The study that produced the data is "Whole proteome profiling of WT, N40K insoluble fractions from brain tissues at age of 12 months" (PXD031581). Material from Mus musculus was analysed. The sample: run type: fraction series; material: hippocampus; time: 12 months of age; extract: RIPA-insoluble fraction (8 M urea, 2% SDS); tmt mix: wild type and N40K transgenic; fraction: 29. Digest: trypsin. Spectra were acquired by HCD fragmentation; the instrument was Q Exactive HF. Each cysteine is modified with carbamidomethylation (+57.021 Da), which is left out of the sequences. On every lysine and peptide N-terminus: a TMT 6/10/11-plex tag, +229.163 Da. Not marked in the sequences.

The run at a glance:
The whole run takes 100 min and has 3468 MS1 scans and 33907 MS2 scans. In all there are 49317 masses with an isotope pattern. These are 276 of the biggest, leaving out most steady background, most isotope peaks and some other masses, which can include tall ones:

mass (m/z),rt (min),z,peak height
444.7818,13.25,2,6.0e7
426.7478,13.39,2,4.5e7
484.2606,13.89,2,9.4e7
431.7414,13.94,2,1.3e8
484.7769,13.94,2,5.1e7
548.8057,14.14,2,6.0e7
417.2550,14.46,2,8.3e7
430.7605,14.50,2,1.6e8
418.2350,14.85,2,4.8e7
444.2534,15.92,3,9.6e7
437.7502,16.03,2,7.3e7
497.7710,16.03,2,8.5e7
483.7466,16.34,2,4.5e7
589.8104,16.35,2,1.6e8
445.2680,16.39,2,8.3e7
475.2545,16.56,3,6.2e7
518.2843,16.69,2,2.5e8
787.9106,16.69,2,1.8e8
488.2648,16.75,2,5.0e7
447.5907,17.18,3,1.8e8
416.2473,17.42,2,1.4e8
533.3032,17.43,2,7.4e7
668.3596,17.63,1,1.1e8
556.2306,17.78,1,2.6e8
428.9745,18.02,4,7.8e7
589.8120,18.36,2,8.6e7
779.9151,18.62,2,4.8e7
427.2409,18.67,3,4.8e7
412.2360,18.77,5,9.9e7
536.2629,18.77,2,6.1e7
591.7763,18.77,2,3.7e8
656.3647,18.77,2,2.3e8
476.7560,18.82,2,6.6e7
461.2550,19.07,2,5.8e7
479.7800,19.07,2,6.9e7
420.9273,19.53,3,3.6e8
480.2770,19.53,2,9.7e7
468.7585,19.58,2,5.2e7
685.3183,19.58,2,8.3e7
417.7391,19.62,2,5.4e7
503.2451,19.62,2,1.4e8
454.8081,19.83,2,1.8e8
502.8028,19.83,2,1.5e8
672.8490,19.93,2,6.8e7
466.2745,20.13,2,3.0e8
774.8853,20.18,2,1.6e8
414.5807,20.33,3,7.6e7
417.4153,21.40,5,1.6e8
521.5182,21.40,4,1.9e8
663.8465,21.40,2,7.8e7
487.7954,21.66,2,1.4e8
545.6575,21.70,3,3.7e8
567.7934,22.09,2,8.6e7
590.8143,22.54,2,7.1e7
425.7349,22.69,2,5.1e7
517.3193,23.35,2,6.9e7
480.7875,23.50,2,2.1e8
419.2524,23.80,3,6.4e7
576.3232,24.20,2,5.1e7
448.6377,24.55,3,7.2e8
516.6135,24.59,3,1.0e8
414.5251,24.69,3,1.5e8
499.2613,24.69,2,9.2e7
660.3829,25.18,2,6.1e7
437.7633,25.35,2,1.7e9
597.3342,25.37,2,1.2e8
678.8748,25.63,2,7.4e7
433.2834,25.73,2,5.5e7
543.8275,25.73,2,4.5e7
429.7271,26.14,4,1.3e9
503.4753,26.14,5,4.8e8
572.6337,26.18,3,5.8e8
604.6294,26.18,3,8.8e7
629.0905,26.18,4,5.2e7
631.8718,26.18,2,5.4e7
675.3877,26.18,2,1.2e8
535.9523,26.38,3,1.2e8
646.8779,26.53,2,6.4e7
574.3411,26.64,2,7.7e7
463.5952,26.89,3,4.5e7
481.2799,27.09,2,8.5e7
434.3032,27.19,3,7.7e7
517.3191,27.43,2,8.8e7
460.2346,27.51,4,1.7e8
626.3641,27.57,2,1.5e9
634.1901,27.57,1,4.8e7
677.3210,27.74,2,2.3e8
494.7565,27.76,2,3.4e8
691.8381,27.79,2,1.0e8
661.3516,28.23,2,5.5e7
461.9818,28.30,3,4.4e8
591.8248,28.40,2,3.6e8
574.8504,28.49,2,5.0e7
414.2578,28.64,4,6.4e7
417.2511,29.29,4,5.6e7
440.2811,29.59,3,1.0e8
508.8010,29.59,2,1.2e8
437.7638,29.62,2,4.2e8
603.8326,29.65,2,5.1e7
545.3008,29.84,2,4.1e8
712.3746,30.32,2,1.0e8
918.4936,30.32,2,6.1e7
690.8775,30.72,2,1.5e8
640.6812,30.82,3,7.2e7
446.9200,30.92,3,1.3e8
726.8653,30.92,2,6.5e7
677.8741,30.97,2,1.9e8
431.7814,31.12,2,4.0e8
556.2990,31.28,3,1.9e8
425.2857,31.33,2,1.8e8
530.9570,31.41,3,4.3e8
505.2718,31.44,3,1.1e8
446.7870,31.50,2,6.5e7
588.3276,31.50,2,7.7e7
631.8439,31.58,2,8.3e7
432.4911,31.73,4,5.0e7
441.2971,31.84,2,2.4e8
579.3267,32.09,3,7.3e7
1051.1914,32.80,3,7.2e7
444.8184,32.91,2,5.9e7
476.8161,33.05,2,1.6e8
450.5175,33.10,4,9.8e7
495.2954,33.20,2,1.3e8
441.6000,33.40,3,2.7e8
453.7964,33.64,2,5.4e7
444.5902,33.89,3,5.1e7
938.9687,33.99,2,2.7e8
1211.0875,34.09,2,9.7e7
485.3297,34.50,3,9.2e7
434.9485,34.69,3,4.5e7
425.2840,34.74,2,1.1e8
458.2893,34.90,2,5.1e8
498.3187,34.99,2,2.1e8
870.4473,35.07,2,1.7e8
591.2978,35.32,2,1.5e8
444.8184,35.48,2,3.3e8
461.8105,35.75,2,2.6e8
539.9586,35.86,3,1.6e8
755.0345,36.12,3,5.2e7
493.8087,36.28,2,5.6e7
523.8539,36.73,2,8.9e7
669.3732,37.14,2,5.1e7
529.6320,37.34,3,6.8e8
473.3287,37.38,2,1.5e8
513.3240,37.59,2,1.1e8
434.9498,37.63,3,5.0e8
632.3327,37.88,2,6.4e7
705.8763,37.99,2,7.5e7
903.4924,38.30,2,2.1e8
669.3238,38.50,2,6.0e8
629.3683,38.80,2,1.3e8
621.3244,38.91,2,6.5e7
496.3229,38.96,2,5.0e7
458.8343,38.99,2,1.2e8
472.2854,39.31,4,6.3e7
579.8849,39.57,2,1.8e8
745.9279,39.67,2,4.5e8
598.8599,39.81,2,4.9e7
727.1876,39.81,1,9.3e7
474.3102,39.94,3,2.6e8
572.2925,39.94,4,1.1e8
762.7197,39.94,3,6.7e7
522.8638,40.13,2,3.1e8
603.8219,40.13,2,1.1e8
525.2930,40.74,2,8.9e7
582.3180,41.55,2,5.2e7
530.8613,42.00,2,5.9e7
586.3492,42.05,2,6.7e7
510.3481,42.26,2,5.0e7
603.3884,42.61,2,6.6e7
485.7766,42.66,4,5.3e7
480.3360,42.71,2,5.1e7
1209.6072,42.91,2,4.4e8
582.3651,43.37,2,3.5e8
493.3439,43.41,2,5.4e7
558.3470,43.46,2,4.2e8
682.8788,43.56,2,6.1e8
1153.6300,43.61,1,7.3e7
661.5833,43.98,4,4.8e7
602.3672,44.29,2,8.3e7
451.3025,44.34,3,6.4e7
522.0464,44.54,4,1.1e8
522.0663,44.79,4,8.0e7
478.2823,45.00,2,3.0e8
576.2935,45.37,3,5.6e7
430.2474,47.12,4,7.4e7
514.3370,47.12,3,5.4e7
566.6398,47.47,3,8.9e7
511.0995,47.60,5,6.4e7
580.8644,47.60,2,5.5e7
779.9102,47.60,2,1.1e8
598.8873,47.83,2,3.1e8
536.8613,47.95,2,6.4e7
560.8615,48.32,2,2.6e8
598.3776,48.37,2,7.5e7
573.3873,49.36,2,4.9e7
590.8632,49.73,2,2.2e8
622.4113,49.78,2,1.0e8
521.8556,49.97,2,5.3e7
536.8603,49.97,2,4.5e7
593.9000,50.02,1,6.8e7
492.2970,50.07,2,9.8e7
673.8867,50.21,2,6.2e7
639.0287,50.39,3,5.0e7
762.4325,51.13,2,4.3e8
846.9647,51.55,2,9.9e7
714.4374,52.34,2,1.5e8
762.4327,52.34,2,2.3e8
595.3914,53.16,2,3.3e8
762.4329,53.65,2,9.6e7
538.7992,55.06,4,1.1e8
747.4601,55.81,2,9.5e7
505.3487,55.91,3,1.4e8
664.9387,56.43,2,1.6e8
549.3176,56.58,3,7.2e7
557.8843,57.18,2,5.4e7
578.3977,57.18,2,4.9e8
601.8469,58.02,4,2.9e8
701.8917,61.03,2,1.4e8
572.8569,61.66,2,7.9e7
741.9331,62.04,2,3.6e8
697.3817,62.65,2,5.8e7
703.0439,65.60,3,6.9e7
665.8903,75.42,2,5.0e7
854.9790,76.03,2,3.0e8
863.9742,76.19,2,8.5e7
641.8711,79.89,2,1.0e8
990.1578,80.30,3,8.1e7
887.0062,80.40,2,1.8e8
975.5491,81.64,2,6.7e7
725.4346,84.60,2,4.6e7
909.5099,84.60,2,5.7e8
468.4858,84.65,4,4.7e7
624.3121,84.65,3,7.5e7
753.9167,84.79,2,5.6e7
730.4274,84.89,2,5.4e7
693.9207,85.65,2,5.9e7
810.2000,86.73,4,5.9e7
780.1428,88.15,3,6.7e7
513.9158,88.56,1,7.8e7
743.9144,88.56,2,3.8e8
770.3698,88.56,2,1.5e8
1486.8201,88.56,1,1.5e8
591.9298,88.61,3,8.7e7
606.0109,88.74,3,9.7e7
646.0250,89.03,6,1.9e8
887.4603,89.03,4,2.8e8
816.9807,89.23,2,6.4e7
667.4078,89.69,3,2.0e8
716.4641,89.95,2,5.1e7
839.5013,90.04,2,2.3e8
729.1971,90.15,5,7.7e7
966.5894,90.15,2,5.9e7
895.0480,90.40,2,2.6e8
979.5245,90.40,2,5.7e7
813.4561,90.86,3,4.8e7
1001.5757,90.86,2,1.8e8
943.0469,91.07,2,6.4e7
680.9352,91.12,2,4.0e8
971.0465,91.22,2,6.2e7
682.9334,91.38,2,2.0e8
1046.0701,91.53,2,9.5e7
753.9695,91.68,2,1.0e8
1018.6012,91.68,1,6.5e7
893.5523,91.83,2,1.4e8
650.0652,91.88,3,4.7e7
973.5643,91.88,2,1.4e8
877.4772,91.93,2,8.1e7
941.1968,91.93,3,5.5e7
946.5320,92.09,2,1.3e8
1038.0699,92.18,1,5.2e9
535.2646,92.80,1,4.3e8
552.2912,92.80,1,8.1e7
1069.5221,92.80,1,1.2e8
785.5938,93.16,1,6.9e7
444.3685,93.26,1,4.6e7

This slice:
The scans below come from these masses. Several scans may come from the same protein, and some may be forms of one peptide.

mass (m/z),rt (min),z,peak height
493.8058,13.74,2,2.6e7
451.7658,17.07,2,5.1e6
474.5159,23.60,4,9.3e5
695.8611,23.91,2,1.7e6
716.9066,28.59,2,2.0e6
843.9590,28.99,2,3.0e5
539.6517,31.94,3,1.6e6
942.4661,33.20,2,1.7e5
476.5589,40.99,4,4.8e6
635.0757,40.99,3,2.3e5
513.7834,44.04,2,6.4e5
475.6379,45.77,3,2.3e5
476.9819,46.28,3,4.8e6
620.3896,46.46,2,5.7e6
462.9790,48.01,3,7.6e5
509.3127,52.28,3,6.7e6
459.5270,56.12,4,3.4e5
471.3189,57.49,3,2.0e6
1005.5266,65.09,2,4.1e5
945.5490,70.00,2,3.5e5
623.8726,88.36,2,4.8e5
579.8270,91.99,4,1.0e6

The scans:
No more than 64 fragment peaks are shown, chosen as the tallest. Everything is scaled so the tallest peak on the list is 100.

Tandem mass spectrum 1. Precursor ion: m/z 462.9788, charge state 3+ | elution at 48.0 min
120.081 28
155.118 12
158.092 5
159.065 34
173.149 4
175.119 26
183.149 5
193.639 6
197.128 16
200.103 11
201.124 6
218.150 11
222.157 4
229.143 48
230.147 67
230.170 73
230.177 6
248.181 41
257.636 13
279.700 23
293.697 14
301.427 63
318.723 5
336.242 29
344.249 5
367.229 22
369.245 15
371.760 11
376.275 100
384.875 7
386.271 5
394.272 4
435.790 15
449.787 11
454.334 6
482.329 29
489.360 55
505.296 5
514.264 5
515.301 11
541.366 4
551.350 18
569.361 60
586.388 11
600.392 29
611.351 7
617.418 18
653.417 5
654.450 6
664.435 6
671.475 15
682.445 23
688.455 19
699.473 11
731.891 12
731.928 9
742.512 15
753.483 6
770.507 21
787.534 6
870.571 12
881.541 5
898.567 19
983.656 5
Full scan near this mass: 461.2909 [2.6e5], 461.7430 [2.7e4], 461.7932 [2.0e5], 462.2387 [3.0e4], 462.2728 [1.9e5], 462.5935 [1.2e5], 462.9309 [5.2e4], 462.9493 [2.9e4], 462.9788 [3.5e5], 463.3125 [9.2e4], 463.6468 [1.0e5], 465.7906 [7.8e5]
Plausible peptides:
1) RLSIAQIK (very strong, 99%)
Fragment matches: 376.275 -> y1, 230.170 -> cleaved tag, 569.361 -> b3-NH3, 489.360 -> y2, 600.392 -> y3-NH3, 482.329 -> b2-NH3, 682.445 -> b4-NH3, 770.507 -> b5, 898.567 -> b6, 688.455 -> y4, 617.418 -> y3, 671.475 -> a4, 742.512 -> a5, 293.697 -> b3++, 870.571 -> a6, 699.473 -> b4, 449.787 -> b6++, 586.388 -> b3, 193.639 -> b1++, 753.483 -> b5-NH3, 386.271 -> b1, 881.541 -> b6-NH3

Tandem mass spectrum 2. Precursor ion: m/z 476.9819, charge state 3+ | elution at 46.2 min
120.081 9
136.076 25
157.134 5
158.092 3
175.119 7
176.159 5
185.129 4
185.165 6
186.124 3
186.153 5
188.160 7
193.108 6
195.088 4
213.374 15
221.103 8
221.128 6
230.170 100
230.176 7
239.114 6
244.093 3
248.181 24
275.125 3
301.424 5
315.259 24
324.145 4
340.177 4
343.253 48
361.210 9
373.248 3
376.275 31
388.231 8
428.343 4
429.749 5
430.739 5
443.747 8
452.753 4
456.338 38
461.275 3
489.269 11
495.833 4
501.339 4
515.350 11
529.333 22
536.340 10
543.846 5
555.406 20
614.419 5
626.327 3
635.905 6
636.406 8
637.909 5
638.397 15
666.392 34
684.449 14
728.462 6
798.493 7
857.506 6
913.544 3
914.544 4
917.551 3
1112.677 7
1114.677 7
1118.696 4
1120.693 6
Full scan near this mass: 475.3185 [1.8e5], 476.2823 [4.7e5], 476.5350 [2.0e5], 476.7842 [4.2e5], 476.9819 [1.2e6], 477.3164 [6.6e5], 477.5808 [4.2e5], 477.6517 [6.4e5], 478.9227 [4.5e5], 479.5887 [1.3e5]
Plausible peptides:
1) LLVENVRK (very strong, 99%)
Fragment matches: 230.170 -> cleaved tag, 343.253 -> b1, 456.338 -> b2, 376.275 -> y1, 315.259 -> a1, 555.406 -> b3, 684.449 -> b4, 515.350 -> y2-NH3, 798.493 -> b5, 857.506 -> y5-NH3, 728.462 -> y4-NH3, 614.419 -> y3-NH3, 543.846 -> y7++, 428.343 -> a2, 373.248 -> y4++

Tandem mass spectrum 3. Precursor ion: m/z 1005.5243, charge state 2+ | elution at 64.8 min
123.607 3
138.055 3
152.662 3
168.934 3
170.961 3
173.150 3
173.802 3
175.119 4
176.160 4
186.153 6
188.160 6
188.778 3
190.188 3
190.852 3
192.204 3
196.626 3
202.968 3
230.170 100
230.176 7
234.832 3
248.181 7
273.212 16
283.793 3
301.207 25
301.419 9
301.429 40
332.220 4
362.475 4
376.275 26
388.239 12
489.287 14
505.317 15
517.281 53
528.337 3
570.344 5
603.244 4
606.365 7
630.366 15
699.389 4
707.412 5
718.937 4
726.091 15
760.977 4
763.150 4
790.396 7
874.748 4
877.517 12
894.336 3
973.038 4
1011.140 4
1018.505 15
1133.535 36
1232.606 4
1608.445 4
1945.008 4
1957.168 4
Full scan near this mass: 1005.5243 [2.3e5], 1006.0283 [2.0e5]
Plausible peptides:
1) ASEICLDDVATTEK (very strong, 99%)
Fragment matches: 230.170 -> cleaved tag, 517.281 -> b3, 1133.535 -> b8, 376.275 -> y1, 301.207 -> b1, 273.212 -> a1, 1018.505 -> b7, 630.366 -> b4, 505.317 -> y2, 489.287 -> a3, 877.517 -> y6, 388.239 -> b2, 790.396 -> b5, 606.365 -> y3, 707.412 -> y4, 1232.606 -> b9

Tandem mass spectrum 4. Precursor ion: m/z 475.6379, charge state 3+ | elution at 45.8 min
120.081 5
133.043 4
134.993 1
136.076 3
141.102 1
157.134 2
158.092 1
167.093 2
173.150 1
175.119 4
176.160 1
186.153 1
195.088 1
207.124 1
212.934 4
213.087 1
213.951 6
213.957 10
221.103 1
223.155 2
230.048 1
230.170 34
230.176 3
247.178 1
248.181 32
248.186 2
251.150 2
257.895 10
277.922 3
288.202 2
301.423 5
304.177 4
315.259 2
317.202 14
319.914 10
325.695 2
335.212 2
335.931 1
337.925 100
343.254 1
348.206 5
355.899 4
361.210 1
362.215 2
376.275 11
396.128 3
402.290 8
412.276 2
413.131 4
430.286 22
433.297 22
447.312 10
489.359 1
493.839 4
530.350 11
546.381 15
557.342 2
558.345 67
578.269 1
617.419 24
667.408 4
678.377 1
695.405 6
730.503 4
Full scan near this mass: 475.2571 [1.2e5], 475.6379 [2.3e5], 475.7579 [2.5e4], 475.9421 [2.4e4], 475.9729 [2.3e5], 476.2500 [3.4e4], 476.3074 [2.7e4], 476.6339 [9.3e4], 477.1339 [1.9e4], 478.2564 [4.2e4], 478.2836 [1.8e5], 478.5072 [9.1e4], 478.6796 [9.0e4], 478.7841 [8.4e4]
Plausible peptides:
1) SIQHLALGK (very strong, 99%)
Fragment matches: 558.345 -> b3, 230.170 -> cleaved tag, 617.419 -> y4, 433.297 -> y2, 430.286 -> b2, 546.381 -> y3, 317.202 -> b1, 376.275 -> y1, 530.350 -> a3, 402.290 -> a2, 695.405 -> b4, 348.206 -> b4++, 667.408 -> a4, 730.503 -> y5, 223.155 -> HL-CO internal, 412.276 -> b2-H2O, 251.150 -> HL internal, 678.377 -> b4-NH3

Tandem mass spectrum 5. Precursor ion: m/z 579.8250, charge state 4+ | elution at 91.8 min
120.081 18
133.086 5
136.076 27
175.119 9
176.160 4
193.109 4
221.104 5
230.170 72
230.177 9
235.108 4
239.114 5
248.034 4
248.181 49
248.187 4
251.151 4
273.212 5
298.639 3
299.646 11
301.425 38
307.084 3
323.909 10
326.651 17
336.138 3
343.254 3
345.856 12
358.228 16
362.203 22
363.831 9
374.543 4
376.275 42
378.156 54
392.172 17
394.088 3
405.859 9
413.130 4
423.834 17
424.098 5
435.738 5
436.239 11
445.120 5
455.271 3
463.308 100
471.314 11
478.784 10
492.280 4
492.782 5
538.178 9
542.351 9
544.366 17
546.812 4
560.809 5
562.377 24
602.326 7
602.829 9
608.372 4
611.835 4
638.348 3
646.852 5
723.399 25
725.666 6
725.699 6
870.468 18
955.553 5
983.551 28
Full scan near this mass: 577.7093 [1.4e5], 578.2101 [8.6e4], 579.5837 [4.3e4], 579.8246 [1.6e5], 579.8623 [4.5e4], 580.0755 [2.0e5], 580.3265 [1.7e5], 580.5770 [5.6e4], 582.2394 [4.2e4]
Plausible peptides:
1) QLHDFLHTAYADLVSK (very strong, 99%)
Fragment matches: 463.308 -> y2, 230.170 -> cleaved tag, 376.275 -> y1, 983.551 -> b6, 136.076 -> Y immonium, 723.399 -> b4, 562.377 -> y3, 362.203 -> b4++, 120.081 -> F immonium, 870.468 -> b5, 544.366 -> y3-H2O, 358.228 -> b1, 471.314 -> b2, 602.829 -> b8-H2O++ iso1, 602.326 -> b8-H2O++, 221.104 -> HT-H2O internal, 239.114 -> HT internal, 435.738 -> b5++, 560.809 -> b7++, 955.553 -> a6, 646.852 -> b9++, 235.108 -> AY internal, 608.372 -> b3, 251.151 -> LH internal, 492.280 -> b6++

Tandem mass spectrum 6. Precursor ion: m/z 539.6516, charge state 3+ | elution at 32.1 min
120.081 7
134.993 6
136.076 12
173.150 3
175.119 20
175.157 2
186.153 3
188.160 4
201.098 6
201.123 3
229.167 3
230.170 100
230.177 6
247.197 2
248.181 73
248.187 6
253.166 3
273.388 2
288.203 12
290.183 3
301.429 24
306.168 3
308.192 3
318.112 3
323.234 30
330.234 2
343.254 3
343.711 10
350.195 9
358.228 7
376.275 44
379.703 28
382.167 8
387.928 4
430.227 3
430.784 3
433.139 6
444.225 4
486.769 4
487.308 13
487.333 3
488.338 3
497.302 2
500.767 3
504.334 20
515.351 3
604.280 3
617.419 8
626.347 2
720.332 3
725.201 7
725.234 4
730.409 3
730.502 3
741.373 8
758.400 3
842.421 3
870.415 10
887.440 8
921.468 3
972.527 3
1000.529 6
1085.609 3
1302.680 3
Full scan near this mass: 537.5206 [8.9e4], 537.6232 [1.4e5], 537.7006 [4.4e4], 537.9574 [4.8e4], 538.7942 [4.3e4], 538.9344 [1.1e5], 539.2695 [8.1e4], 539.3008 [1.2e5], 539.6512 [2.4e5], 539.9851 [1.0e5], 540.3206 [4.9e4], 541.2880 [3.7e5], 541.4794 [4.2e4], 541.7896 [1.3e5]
Plausible peptides:
1) QREDELIQK (very strong, 99%)
Fragment matches: 230.170 -> cleaved tag, 376.275 -> y1, 379.703 -> b4++, 504.334 -> y2, 487.308 -> y2-NH3, 870.415 -> b5-NH3, 887.440 -> b5, 741.373 -> b4-NH3, 617.419 -> y3, 358.228 -> b1, 1000.529 -> b6, 444.225 -> b5++, 500.767 -> b6++, 972.527 -> a6, 1085.609 -> y7-H2O, 730.409 -> a4, 730.502 -> y4, 758.400 -> b4, 626.347 -> b3-NH3, 330.234 -> a1, 497.302 -> b2-NH3

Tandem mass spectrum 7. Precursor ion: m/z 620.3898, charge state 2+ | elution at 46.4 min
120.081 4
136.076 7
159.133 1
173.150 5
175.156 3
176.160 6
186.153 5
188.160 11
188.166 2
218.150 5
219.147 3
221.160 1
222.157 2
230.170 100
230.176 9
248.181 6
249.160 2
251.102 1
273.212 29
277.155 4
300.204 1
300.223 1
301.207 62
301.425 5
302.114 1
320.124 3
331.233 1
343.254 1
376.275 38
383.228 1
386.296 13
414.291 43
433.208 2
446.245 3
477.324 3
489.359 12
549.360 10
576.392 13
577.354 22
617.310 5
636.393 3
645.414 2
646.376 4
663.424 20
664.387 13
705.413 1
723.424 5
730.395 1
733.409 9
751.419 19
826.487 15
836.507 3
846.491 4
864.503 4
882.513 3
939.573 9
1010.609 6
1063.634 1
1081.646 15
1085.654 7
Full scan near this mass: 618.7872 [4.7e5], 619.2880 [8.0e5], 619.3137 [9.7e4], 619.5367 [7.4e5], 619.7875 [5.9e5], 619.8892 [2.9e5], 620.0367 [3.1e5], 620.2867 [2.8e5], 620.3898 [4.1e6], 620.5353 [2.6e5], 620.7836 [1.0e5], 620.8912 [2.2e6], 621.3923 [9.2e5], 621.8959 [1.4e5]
Plausible peptides:
1) ALYSSIK (weak, 60%)
2) ALYSSLK (very weak, 35%)
Mass alone cannot separate the I and L versions.
Fragment matches, taking the likeliest candidate: 230.170 -> cleaved tag, 301.207 -> b1, 414.291 -> b2, 376.275 -> y1, 273.212 -> a1, 577.354 -> b3, 663.424 -> y4, 751.419 -> b5, 826.487 -> y5, 664.387 -> b4, 386.296 -> a2, 576.392 -> y3, 489.359 -> y2, 549.360 -> a3, 733.409 -> b5-H2O, 939.573 -> y6, 136.076 -> Y immonium, 723.424 -> a5, 646.376 -> b4-H2O, 846.491 -> b6-H2O, 277.155 -> LY internal, 864.503 -> b6, 636.393 -> a4, 836.507 -> a6, 249.160 -> LY-CO internal, 645.414 -> y4-H2O, 251.102 -> YS internal

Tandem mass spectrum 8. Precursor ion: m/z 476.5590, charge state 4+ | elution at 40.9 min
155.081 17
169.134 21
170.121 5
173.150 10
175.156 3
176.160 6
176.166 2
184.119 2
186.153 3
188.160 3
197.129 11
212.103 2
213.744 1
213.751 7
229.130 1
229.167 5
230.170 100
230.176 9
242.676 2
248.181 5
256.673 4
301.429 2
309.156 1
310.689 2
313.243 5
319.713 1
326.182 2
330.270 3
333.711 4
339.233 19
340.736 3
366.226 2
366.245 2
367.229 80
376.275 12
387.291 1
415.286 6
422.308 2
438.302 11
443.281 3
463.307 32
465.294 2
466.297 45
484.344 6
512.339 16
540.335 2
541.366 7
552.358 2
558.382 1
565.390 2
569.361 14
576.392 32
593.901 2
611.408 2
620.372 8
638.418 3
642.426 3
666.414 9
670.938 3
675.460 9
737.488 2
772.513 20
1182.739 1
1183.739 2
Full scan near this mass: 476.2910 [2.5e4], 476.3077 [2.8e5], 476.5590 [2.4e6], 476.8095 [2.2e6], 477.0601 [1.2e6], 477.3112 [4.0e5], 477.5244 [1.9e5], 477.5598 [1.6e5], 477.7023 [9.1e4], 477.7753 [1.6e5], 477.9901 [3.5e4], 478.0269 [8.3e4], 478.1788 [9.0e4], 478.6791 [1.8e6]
Plausible peptides:
1) HVPGPGKPVLSK (very strong, 99%)
Fragment matches: 230.170 -> cleaved tag, 367.229 -> b1, 466.297 -> b2, 576.392 -> y3, 463.307 -> y2, 169.134 -> VP-CO internal, 772.513 -> y5, 339.233 -> a1, 155.081 -> PG internal, 512.339 -> PGK internal, 569.361 -> GPGK internal, 376.275 -> y1, 197.129 -> VP internal, 438.302 -> a2, 666.414 -> PGPGK internal, 675.460 -> y4, 620.372 -> b4, 415.286 -> GK internal, 670.938 -> y9++, 443.281 -> b9+++, 642.426 -> y8++, 593.901 -> y7++, 310.689 -> b4++, 184.119 -> b1++, 611.408 -> GKPV internal, 212.103 -> GPG internal, 565.390 -> y6++, 309.156 -> PGPG internal, 387.291 -> GK-CO internal, 558.382 -> y3-H2O

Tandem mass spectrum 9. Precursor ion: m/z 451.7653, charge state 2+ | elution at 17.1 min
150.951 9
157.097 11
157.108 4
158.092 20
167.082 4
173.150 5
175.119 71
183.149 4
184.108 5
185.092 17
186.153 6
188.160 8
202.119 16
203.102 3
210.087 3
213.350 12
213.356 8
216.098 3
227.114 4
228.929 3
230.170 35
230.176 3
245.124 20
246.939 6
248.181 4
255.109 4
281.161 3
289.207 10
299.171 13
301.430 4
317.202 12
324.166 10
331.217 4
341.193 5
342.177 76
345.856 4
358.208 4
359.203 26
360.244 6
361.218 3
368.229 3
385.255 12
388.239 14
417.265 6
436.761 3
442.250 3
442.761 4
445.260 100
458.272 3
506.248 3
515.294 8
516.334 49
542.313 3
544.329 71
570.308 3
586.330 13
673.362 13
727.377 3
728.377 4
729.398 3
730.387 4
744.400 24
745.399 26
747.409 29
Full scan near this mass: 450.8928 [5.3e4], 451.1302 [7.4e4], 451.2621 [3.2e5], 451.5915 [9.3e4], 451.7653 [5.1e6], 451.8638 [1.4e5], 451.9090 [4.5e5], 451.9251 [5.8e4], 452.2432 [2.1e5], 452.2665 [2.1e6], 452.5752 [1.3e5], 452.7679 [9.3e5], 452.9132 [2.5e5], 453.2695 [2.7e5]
Plausible peptides:
1) SAGVPSR (very strong, 98%)
Fragment matches: 445.260 -> b3, 342.177 -> y3-NH3, 175.119 -> y1, 544.329 -> b4, 516.334 -> a4, 230.170 -> cleaved tag, 359.203 -> y3, 158.092 -> y1-NH3, 245.124 -> y2-NH3, 185.092 -> PS internal, 388.239 -> b2, 586.330 -> y6, 317.202 -> b1, 157.097 -> GV internal, 289.207 -> a1, 515.294 -> y5, 417.265 -> a3, 360.244 -> a2, 341.193 -> y3-H2O, 157.108 -> y1-H2O, 167.082 -> PS-H2O internal, 442.761 -> p-H2O++, 458.272 -> y4

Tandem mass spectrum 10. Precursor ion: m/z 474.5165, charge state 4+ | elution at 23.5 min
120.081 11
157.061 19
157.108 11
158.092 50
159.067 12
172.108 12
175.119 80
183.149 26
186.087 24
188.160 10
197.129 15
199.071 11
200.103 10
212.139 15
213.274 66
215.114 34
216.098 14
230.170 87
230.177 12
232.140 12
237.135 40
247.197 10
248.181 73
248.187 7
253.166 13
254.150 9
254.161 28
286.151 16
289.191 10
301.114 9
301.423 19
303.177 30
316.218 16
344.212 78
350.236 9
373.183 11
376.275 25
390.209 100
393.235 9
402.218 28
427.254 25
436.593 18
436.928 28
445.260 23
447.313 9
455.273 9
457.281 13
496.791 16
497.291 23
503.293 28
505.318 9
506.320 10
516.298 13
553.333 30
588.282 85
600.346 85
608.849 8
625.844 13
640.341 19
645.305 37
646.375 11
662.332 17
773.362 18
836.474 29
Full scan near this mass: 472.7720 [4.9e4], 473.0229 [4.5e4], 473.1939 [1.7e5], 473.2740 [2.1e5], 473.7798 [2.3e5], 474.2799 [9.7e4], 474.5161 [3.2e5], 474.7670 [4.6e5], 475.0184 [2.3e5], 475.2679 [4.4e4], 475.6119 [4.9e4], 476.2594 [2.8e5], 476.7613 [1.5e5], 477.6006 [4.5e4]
Plausible peptides:
1) NEDGQLRPRPLSAGR (very strong, 99%)
Fragment matches: 390.209 -> y4, 230.170 -> cleaved tag, 588.282 -> b3, 600.346 -> y6, 175.119 -> y1, 344.212 -> b1, 158.092 -> y1-NH3, 645.305 -> b4, 215.114 -> y2-NH3, 303.177 -> y3, 553.333 -> y10-NH3++, 836.474 -> y8-NH3, 436.928 -> y12+++ iso1, 503.293 -> y5, 254.161 -> RP internal, 427.254 -> y8++, 186.087 -> GQ internal, 445.260 -> a2, 436.593 -> y12+++, 773.362 -> b5, 286.151 -> y3-NH3, 496.791 -> y9-NH3++, 316.218 -> a1, 216.098 -> SAG internal, 232.140 -> y2, 373.183 -> y4-NH3, 157.108 -> y1-H2O, 301.114 -> DGQ internal, 455.273 -> GQLR internal

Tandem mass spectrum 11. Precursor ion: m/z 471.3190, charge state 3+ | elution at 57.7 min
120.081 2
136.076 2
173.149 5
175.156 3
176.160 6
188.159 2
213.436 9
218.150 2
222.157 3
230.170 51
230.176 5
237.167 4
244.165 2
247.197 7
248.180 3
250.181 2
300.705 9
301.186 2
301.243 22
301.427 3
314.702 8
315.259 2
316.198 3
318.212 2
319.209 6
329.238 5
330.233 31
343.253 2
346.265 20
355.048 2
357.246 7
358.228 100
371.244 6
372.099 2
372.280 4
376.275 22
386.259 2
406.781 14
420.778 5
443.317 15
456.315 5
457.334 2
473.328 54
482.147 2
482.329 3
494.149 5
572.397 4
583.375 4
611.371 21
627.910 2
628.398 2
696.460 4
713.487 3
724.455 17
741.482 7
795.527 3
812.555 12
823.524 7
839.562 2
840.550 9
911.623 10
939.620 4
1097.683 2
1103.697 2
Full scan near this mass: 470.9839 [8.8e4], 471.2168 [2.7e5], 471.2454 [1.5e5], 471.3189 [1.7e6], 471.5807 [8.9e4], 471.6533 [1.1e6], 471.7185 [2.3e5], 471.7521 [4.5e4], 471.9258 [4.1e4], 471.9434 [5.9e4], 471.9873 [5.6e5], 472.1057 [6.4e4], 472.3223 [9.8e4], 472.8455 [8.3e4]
Plausible peptides:
1) LRELVVPK (very strong, 99%)
Fragment matches: 473.328 -> y2, 230.170 -> cleaved tag, 376.275 -> y1, 611.371 -> b3-NH3, 724.455 -> b4-NH3, 812.555 -> a5, 911.623 -> a6, 840.550 -> b5, 314.702 -> b3++, 741.482 -> b4, 823.524 -> b5-NH3, 371.244 -> b4++, 420.778 -> b5++, 572.397 -> y3, 939.620 -> b6, 237.167 -> y2++, 482.329 -> b2-NH3, 713.487 -> a4, 250.181 -> b2++, 343.253 -> b1, 315.259 -> a1, 628.398 -> b3

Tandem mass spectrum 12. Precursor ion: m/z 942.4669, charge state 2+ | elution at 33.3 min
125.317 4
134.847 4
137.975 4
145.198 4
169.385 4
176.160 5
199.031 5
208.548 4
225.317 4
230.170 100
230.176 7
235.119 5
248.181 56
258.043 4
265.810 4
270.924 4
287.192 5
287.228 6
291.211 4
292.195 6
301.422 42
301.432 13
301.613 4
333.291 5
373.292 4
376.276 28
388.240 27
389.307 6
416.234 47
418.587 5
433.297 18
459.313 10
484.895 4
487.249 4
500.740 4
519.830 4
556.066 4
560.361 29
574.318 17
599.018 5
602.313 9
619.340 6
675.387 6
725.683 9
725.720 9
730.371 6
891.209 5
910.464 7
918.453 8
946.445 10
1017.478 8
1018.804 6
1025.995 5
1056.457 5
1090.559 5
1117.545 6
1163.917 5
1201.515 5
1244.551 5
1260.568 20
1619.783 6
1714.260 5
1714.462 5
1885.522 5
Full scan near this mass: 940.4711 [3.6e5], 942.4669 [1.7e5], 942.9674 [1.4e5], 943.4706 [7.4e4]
Plausible peptides:
1) GEWQSEAQDTM[+15.9949]K (very strong, 99%)
Fragment matches: 230.170 -> cleaved tag, 416.234 -> b2, 560.361 -> y3-CH4SO, 376.276 -> y1, 388.240 -> a2, 1260.568 -> b9, 574.318 -> a3, 459.313 -> y2-CH4SO, 946.445 -> b6, 602.313 -> b3, 1017.478 -> b7, 918.453 -> a6, 910.464 -> p-CH4SO++, 675.387 -> y4-CH4SO, 730.371 -> b4, 287.192 -> b1, 1090.559 -> y8-CH4SO

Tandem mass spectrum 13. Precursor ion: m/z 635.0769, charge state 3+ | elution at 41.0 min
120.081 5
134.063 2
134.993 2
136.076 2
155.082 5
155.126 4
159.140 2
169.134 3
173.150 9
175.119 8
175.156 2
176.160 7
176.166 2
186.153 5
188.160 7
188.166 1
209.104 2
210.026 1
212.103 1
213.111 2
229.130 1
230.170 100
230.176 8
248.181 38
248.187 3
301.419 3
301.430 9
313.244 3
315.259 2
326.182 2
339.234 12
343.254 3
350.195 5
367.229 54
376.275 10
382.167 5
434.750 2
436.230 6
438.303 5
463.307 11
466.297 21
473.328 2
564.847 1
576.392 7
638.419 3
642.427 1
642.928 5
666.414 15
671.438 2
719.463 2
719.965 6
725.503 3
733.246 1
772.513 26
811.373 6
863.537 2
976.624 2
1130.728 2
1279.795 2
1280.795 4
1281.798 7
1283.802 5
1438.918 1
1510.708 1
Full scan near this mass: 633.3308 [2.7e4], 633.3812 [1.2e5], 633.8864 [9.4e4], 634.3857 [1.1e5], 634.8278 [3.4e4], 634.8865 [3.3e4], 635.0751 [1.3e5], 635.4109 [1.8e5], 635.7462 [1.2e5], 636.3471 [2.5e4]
Same neutral mass as scan 8, at another charge and at about the same time. Recurring here: that scan's b1, b2, y1, y2, y3, y5 and y8++.
Plausible peptides:
1) HVPGPGKPVLSK (very strong, 99%)
Fragment matches: 230.170 -> cleaved tag, 367.229 -> b1, 772.513 -> y5, 466.297 -> b2, 666.414 -> PGPGK internal, 339.234 -> a1, 463.307 -> y2, 376.275 -> y1, 576.392 -> y3, 438.303 -> a2, 719.463 -> y10++, 212.103 -> GPG internal, 642.427 -> y8++

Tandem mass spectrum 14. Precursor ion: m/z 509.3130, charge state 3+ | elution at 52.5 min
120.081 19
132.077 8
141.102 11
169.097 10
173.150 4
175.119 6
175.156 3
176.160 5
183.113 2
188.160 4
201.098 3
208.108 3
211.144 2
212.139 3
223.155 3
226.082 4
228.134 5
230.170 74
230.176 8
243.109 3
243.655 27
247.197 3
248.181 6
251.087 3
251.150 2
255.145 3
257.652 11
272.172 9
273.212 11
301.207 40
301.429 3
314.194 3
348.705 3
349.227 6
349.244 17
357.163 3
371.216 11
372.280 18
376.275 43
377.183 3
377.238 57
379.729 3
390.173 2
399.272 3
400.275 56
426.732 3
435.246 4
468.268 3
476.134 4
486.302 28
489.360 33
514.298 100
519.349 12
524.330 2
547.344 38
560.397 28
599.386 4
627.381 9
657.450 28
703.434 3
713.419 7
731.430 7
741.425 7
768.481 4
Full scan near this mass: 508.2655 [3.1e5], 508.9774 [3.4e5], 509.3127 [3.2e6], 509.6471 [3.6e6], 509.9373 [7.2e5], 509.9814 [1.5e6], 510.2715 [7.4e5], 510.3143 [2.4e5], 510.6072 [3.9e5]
Plausible peptides:
1) FHINQPALK (very strong, 99%)
Fragment matches: 514.298 -> b2, 230.170 -> cleaved tag, 377.238 -> b1, 376.275 -> y1, 489.360 -> y2, 657.450 -> y4, 560.397 -> y3, 486.302 -> a2, 120.081 -> F immonium, 349.244 -> a1, 141.102 -> PA-CO internal, 371.216 -> b4++, 257.652 -> b2++, 169.097 -> PA internal, 627.381 -> b3, 741.425 -> b4, 228.134 -> IN internal, 435.246 -> b5++, 599.386 -> a3, 768.481 -> y5-NH3, 314.194 -> b3++, 223.155 -> HI-CO internal, 426.732 -> b5-NH3++, 243.109 -> NQ internal, 251.150 -> HI internal

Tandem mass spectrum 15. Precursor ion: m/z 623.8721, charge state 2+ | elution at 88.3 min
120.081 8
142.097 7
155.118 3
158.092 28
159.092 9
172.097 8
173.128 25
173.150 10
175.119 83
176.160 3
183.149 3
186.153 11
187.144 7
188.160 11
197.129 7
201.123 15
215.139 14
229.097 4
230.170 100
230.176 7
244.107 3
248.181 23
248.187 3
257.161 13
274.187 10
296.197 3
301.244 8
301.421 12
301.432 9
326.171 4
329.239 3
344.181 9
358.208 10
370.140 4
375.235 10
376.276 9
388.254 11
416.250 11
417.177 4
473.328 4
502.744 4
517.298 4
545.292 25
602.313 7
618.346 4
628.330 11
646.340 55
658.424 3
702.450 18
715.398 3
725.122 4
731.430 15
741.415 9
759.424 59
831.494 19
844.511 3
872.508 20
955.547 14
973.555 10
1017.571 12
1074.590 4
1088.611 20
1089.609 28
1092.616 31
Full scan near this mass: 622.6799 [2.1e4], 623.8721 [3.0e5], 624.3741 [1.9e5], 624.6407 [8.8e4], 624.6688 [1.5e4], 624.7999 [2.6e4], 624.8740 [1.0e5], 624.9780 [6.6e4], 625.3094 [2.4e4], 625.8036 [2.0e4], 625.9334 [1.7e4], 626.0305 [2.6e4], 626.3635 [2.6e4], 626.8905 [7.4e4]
Plausible peptides:
1) WETLLTVR (very strong, 99%)
Fragment matches: 230.170 -> cleaved tag, 175.119 -> y1, 759.424 -> b4, 646.340 -> b3, 158.092 -> y1-NH3, 173.128 -> TV-CO internal, 545.292 -> b2, 872.508 -> b5, 831.494 -> y7, 702.450 -> y6, 201.123 -> TV internal, 731.430 -> a4, 215.139 -> TL internal, 955.547 -> b6-H2O, 257.161 -> y2-NH3, 388.254 -> a1, 628.330 -> b3-H2O, 416.250 -> b1, 274.187 -> y2, 358.208 -> y3-NH3, 973.555 -> b6, 375.235 -> y3, 344.181 -> ETL internal, 159.092 -> W immonium, 741.415 -> b4-H2O, 187.144 -> TL-CO internal, 197.129 -> TL-H2O internal, 517.298 -> a2, 618.346 -> a3, 326.171 -> ETL-H2O internal, 844.511 -> a5

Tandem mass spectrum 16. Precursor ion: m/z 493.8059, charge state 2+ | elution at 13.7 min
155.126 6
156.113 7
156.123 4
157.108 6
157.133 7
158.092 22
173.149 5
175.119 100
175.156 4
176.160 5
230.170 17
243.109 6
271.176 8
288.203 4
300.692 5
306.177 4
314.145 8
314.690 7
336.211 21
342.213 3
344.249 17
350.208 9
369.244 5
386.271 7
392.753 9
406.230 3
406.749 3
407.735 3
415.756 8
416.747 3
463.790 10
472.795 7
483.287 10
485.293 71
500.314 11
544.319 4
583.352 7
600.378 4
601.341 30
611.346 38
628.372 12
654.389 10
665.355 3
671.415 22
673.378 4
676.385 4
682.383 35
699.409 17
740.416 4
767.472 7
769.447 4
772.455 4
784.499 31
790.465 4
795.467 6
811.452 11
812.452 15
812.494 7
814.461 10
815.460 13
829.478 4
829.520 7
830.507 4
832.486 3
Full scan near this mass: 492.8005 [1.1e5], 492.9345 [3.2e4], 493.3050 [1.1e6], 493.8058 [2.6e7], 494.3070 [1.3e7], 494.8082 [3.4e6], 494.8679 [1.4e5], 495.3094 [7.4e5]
Plausible peptides:
1) RGGQALR (very strong, 99%)
Fragment matches: 175.119 -> y1, 485.293 -> p-NH3++, 611.346 -> b4-NH3, 682.383 -> b5-NH3, 784.499 -> a6, 601.341 -> y6, 671.415 -> a5, 158.092 -> y1-NH3, 699.409 -> b5, 230.170 -> cleaved tag, 628.372 -> b4, 500.314 -> b3, 483.287 -> b3-NH3, 350.208 -> b5++, 271.176 -> y2-NH3, 314.145 -> GGQA internal, 314.690 -> b4++, 812.494 -> b6, 386.271 -> b1, 157.108 -> y1-H2O, 243.109 -> GGQ internal, 795.467 -> b6-NH3, 306.177 -> b4-NH3++, 288.203 -> y2, 600.378 -> a4, 544.319 -> y5, 342.213 -> y3-NH3, 406.749 -> b6++

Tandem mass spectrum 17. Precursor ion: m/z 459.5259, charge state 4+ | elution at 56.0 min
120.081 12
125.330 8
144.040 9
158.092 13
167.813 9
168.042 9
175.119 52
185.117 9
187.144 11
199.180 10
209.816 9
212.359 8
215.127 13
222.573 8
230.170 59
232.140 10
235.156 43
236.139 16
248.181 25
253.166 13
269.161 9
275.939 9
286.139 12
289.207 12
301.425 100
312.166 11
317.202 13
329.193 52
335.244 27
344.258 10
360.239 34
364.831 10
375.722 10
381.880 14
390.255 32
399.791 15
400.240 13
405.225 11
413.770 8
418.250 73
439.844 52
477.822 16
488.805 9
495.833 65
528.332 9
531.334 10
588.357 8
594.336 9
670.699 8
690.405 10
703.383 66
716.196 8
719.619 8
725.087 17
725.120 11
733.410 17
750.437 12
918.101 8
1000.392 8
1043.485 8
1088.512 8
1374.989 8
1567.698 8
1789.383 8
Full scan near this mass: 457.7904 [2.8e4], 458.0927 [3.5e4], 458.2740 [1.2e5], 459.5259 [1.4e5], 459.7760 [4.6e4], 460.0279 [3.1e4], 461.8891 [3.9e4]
Plausible peptides:
1) STLGDLLRPPARPGR (very strong, 99%)
Fragment matches: 418.250 -> b2, 703.383 -> b5, 230.170 -> cleaved tag, 329.193 -> y3, 175.119 -> y1, 390.255 -> a2, 733.410 -> y7-NH3, 158.092 -> y1-NH3, 317.202 -> b1, 400.240 -> b2-H2O, 289.207 -> a1, 750.437 -> y7, 286.139 -> LGD internal, 312.166 -> y3-NH3, 375.722 -> y7++, 531.334 -> b3, 232.140 -> y2, 588.357 -> b4

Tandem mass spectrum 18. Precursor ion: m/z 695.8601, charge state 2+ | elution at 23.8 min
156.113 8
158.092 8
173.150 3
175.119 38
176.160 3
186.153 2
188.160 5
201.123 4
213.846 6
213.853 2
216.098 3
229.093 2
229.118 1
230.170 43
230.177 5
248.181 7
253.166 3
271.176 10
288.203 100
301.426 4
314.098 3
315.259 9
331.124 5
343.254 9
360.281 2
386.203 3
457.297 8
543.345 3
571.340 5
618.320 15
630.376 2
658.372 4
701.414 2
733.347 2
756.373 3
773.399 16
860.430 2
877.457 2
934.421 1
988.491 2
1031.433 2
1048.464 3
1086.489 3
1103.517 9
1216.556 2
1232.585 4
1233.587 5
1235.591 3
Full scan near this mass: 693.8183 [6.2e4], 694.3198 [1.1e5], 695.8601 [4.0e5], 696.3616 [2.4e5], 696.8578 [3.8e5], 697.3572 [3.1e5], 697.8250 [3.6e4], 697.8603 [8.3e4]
Plausible peptides:
1) LNNSDSQDIR (very strong, 99%)
Fragment matches: 288.203 -> y2, 230.170 -> cleaved tag, 175.119 -> y1, 773.399 -> b5, 618.320 -> y5, 271.176 -> y2-NH3, 1103.517 -> b8, 315.259 -> a1, 343.254 -> b1, 158.092 -> y1-NH3, 457.297 -> b2, 331.124 -> DSQ internal, 571.340 -> b3, 201.123 -> DI-CO internal, 658.372 -> b4, 1086.489 -> b8-NH3, 756.373 -> b5-NH3, 216.098 -> SQ internal, 543.345 -> a3, 386.203 -> y3-NH3, 1048.464 -> y9, 630.376 -> a4, 229.093 -> NN internal, 860.430 -> b6, 733.347 -> y6, 988.491 -> b7, 1031.433 -> y9-NH3, 934.421 -> y8, 229.118 -> DI internal

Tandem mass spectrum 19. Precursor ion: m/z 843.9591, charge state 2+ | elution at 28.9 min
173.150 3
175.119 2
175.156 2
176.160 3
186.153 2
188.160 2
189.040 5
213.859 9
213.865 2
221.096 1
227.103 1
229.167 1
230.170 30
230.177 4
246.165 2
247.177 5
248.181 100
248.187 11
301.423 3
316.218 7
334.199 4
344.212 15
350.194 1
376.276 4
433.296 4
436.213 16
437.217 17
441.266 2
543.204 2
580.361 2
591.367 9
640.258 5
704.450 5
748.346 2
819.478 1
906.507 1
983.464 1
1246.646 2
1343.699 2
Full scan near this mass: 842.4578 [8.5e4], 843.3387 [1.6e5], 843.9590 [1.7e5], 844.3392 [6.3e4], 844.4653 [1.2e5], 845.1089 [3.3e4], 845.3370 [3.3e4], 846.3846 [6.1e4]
Plausible peptides:
1) NPPENSDIGTGK (very strong, 99%)
Fragment matches: 230.170 -> cleaved tag, 344.212 -> b1, 591.367 -> y4, 316.218 -> a1, 704.450 -> y5, 433.296 -> y2, 376.276 -> y1, 441.266 -> b2, 1343.699 -> y11, 1246.646 -> y10, 906.507 -> y7, 819.478 -> y6, 983.464 -> b7

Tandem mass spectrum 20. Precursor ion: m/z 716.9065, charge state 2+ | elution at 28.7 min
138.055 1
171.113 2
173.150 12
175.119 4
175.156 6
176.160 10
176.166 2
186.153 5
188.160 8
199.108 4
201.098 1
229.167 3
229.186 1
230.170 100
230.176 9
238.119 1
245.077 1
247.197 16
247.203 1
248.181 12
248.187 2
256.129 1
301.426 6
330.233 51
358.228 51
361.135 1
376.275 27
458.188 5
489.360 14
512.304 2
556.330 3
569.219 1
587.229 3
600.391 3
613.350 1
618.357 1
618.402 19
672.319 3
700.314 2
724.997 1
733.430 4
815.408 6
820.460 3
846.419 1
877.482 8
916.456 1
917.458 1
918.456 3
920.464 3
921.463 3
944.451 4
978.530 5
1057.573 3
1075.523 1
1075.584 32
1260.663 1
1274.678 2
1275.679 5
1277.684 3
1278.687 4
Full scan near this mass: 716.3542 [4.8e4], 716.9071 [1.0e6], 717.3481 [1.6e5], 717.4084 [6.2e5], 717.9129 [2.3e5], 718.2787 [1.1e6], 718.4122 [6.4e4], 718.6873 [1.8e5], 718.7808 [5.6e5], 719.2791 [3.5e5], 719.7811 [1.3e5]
Plausible peptides:
1) QPTGSDELK (very strong, 99%)
Fragment matches: 230.170 -> cleaved tag, 358.228 -> b1, 330.233 -> a1, 1075.584 -> y8, 376.275 -> y1, 618.402 -> y3, 489.360 -> y2, 877.482 -> y6, 815.408 -> b6, 458.188 -> PTGSD internal, 978.530 -> y7, 733.430 -> y4, 944.451 -> b7, 199.108 -> PT internal, 556.330 -> b3, 1057.573 -> y8-H2O, 587.229 -> PTGSDE internal, 820.460 -> y5, 600.391 -> y3-H2O, 171.113 -> PT-CO internal, 613.350 -> b4, 238.119 -> PTG-H2O internal, 916.456 -> a7, 361.135 -> TGSD internal, 245.077 -> DE internal, 256.129 -> PTG internal

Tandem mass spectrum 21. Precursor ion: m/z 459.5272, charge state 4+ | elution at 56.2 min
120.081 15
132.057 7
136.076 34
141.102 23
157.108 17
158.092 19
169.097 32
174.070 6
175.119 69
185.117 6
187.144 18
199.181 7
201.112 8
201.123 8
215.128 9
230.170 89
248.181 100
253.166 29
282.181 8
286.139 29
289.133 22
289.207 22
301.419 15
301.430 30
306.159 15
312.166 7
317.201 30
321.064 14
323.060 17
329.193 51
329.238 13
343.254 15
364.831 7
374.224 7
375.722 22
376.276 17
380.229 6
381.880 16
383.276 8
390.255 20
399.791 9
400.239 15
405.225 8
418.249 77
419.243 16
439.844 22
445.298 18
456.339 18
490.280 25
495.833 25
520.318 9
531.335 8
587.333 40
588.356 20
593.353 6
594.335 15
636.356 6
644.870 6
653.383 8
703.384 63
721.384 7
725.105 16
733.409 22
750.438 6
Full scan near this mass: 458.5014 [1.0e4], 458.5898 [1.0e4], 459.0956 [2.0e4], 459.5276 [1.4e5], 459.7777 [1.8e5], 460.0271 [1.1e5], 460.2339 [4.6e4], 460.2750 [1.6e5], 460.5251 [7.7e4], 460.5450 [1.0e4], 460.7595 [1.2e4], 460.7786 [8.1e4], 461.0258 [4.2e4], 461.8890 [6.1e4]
Same precursor as scan 17 and at about the same time. Recurring here: scan 17's b2, b3, b4, b5, y1, y3, y7 and y7++.
Plausible peptides:
1) STLGDLLRPPARPGR (very strong, 99%)
Fragment matches: 230.170 -> cleaved tag, 418.249 -> b2, 175.119 -> y1, 703.384 -> b5, 329.193 -> y3, 317.201 -> b1, 286.139 -> LGD internal, 289.207 -> a1, 733.409 -> y7-NH3, 375.722 -> y7++, 390.255 -> a2, 588.356 -> b4, 158.092 -> y1-NH3, 157.108 -> y1-H2O, 400.239 -> b2-H2O, 383.276 -> LLR internal, 653.383 -> y6, 531.335 -> b3, 312.166 -> y3-NH3, 636.356 -> y6-NH3, 750.438 -> y7

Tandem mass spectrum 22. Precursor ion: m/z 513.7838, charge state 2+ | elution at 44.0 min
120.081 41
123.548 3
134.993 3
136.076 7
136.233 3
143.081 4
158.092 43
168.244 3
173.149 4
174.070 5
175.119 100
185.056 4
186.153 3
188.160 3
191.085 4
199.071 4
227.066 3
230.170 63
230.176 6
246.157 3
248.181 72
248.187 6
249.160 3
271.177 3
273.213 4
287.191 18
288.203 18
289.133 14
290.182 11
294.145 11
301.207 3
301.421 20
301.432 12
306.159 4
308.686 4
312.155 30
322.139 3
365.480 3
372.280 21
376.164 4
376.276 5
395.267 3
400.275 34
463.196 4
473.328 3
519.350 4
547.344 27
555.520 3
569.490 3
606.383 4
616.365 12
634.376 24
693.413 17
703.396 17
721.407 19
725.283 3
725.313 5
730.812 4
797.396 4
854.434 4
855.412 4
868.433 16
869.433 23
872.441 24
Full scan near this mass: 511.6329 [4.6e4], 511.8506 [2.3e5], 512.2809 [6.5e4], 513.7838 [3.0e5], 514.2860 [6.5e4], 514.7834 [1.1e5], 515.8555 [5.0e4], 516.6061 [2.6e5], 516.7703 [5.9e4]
Plausible peptides:
1) GIFSSMR (strong, 95%)
Fragment matches: 175.119 -> y1, 230.170 -> cleaved tag, 158.092 -> y1-NH3, 120.081 -> F immonium, 400.275 -> b2, 547.344 -> b3, 634.376 -> b4, 372.280 -> a2, 721.407 -> b5, 287.191 -> b1, 693.413 -> a5, 703.396 -> b5-H2O, 289.133 -> y2-NH3, 616.365 -> b4-H2O, 463.196 -> y4-NH3, 306.159 -> y2, 519.350 -> a3, 376.164 -> y3-NH3, 606.383 -> a4, 322.139 -> FSS internal

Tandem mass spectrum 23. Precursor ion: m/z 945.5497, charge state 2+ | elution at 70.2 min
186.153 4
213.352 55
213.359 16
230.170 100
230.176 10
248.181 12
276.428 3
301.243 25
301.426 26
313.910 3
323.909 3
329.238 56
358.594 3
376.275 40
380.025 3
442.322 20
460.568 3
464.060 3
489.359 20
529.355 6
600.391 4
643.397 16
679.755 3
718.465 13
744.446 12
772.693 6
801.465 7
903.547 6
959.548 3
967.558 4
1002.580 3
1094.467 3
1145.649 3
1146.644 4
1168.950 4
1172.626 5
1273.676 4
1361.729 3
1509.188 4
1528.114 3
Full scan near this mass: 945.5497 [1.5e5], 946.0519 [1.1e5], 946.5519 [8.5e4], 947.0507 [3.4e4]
Plausible peptides:
1) VLSNTGWGQTQIK (very strong, 99%)
Fragment matches: 230.170 -> cleaved tag, 329.238 -> b1, 376.275 -> y1, 301.243 -> a1, 442.322 -> b2, 489.359 -> y2, 643.397 -> b4, 718.465 -> y4, 744.446 -> b5, 801.465 -> b6, 529.355 -> b3, 903.547 -> y6, 1172.626 -> b9, 600.391 -> y3-NH3, 1273.676 -> b10, 1146.644 -> y8, 1361.729 -> y10

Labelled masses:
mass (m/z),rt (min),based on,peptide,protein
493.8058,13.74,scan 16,RGGQALR,Pgam1
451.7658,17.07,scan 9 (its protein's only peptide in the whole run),SAGVPSR,Ptbp1 (rests on one peptide)
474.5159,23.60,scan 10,NEDGQLRPRPLSAGR,Carmil2
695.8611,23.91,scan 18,LNNSDSQDIR,Trafd1
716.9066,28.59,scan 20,QPTGSDELK,Tnrc6b
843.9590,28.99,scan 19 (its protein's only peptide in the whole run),NPPENSDIGTGK,Eif5 (rests on one peptide)
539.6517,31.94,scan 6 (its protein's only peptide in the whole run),QREDELIQK,Bmerb1 (rests on one peptide)
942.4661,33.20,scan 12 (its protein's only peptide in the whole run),GEWQSEAQDTM[+15.9949]K,Gabbr1 (rests on one peptide)
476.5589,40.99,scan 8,HVPGPGKPVLSK,Amer2 (or a close relative)
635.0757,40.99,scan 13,HVPGPGKPVLSK,Amer2 (or a close relative)
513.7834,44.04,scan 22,GIFSSMR,Amer2 (or a close relative)
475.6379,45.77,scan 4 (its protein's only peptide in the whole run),SIQHLALGK,Carmil1 (rests on one peptide)
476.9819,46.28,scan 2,LLVENVRK,Clip2
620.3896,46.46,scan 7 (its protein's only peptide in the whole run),ALYSSIK (I or L uncertain),Psd (or a close relative) (rests on one peptide)
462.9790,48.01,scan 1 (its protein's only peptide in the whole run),RLSIAQIK,Sik2 (rests on one peptide)
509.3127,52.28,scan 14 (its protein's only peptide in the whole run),FHINQPALK,Atad1 (rests on one peptide)
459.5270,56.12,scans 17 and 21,STLGDLLRPPARPGR,Carmil2
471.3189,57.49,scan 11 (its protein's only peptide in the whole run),LRELVVPK,Lonp1 (rests on one peptide)
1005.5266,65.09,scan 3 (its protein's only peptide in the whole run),ASEICLDDVATTEK,Nisch (rests on one peptide)
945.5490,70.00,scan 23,VLSNTGWGQTQIK,Tnrc6b
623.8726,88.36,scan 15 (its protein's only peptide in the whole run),WETLLTVR,Gramd1b (rests on one peptide)
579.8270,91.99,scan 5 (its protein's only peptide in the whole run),QLHDFLHTAYADLVSK,Ercc4 (rests on one peptide)

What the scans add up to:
- Scans 8, 13 and 22: 2 peptides of Isoform 2 of APC membrane recruitment protein 2 (Amer2, Q8CCJ4-2). These scans cover residues 188-194 and 274-285 of its 546 residues. Each could also come from a close relative.
- Scans 10, 17 and 21: 2 peptides of Capping protein, Arp2/3 and myosin-I linker protein 2 (Carmil2, S0DHL8). These scans cover residues 1092-1106 and 1306-1320 of its 1397 residues.
- Scans 20 and 23: 2 peptides of Trinucleotide repeat-containing gene 6B protein (Tnrc6b, Q8BKI2). These scans cover residues 550-558 and 654-666 of its 1810 residues.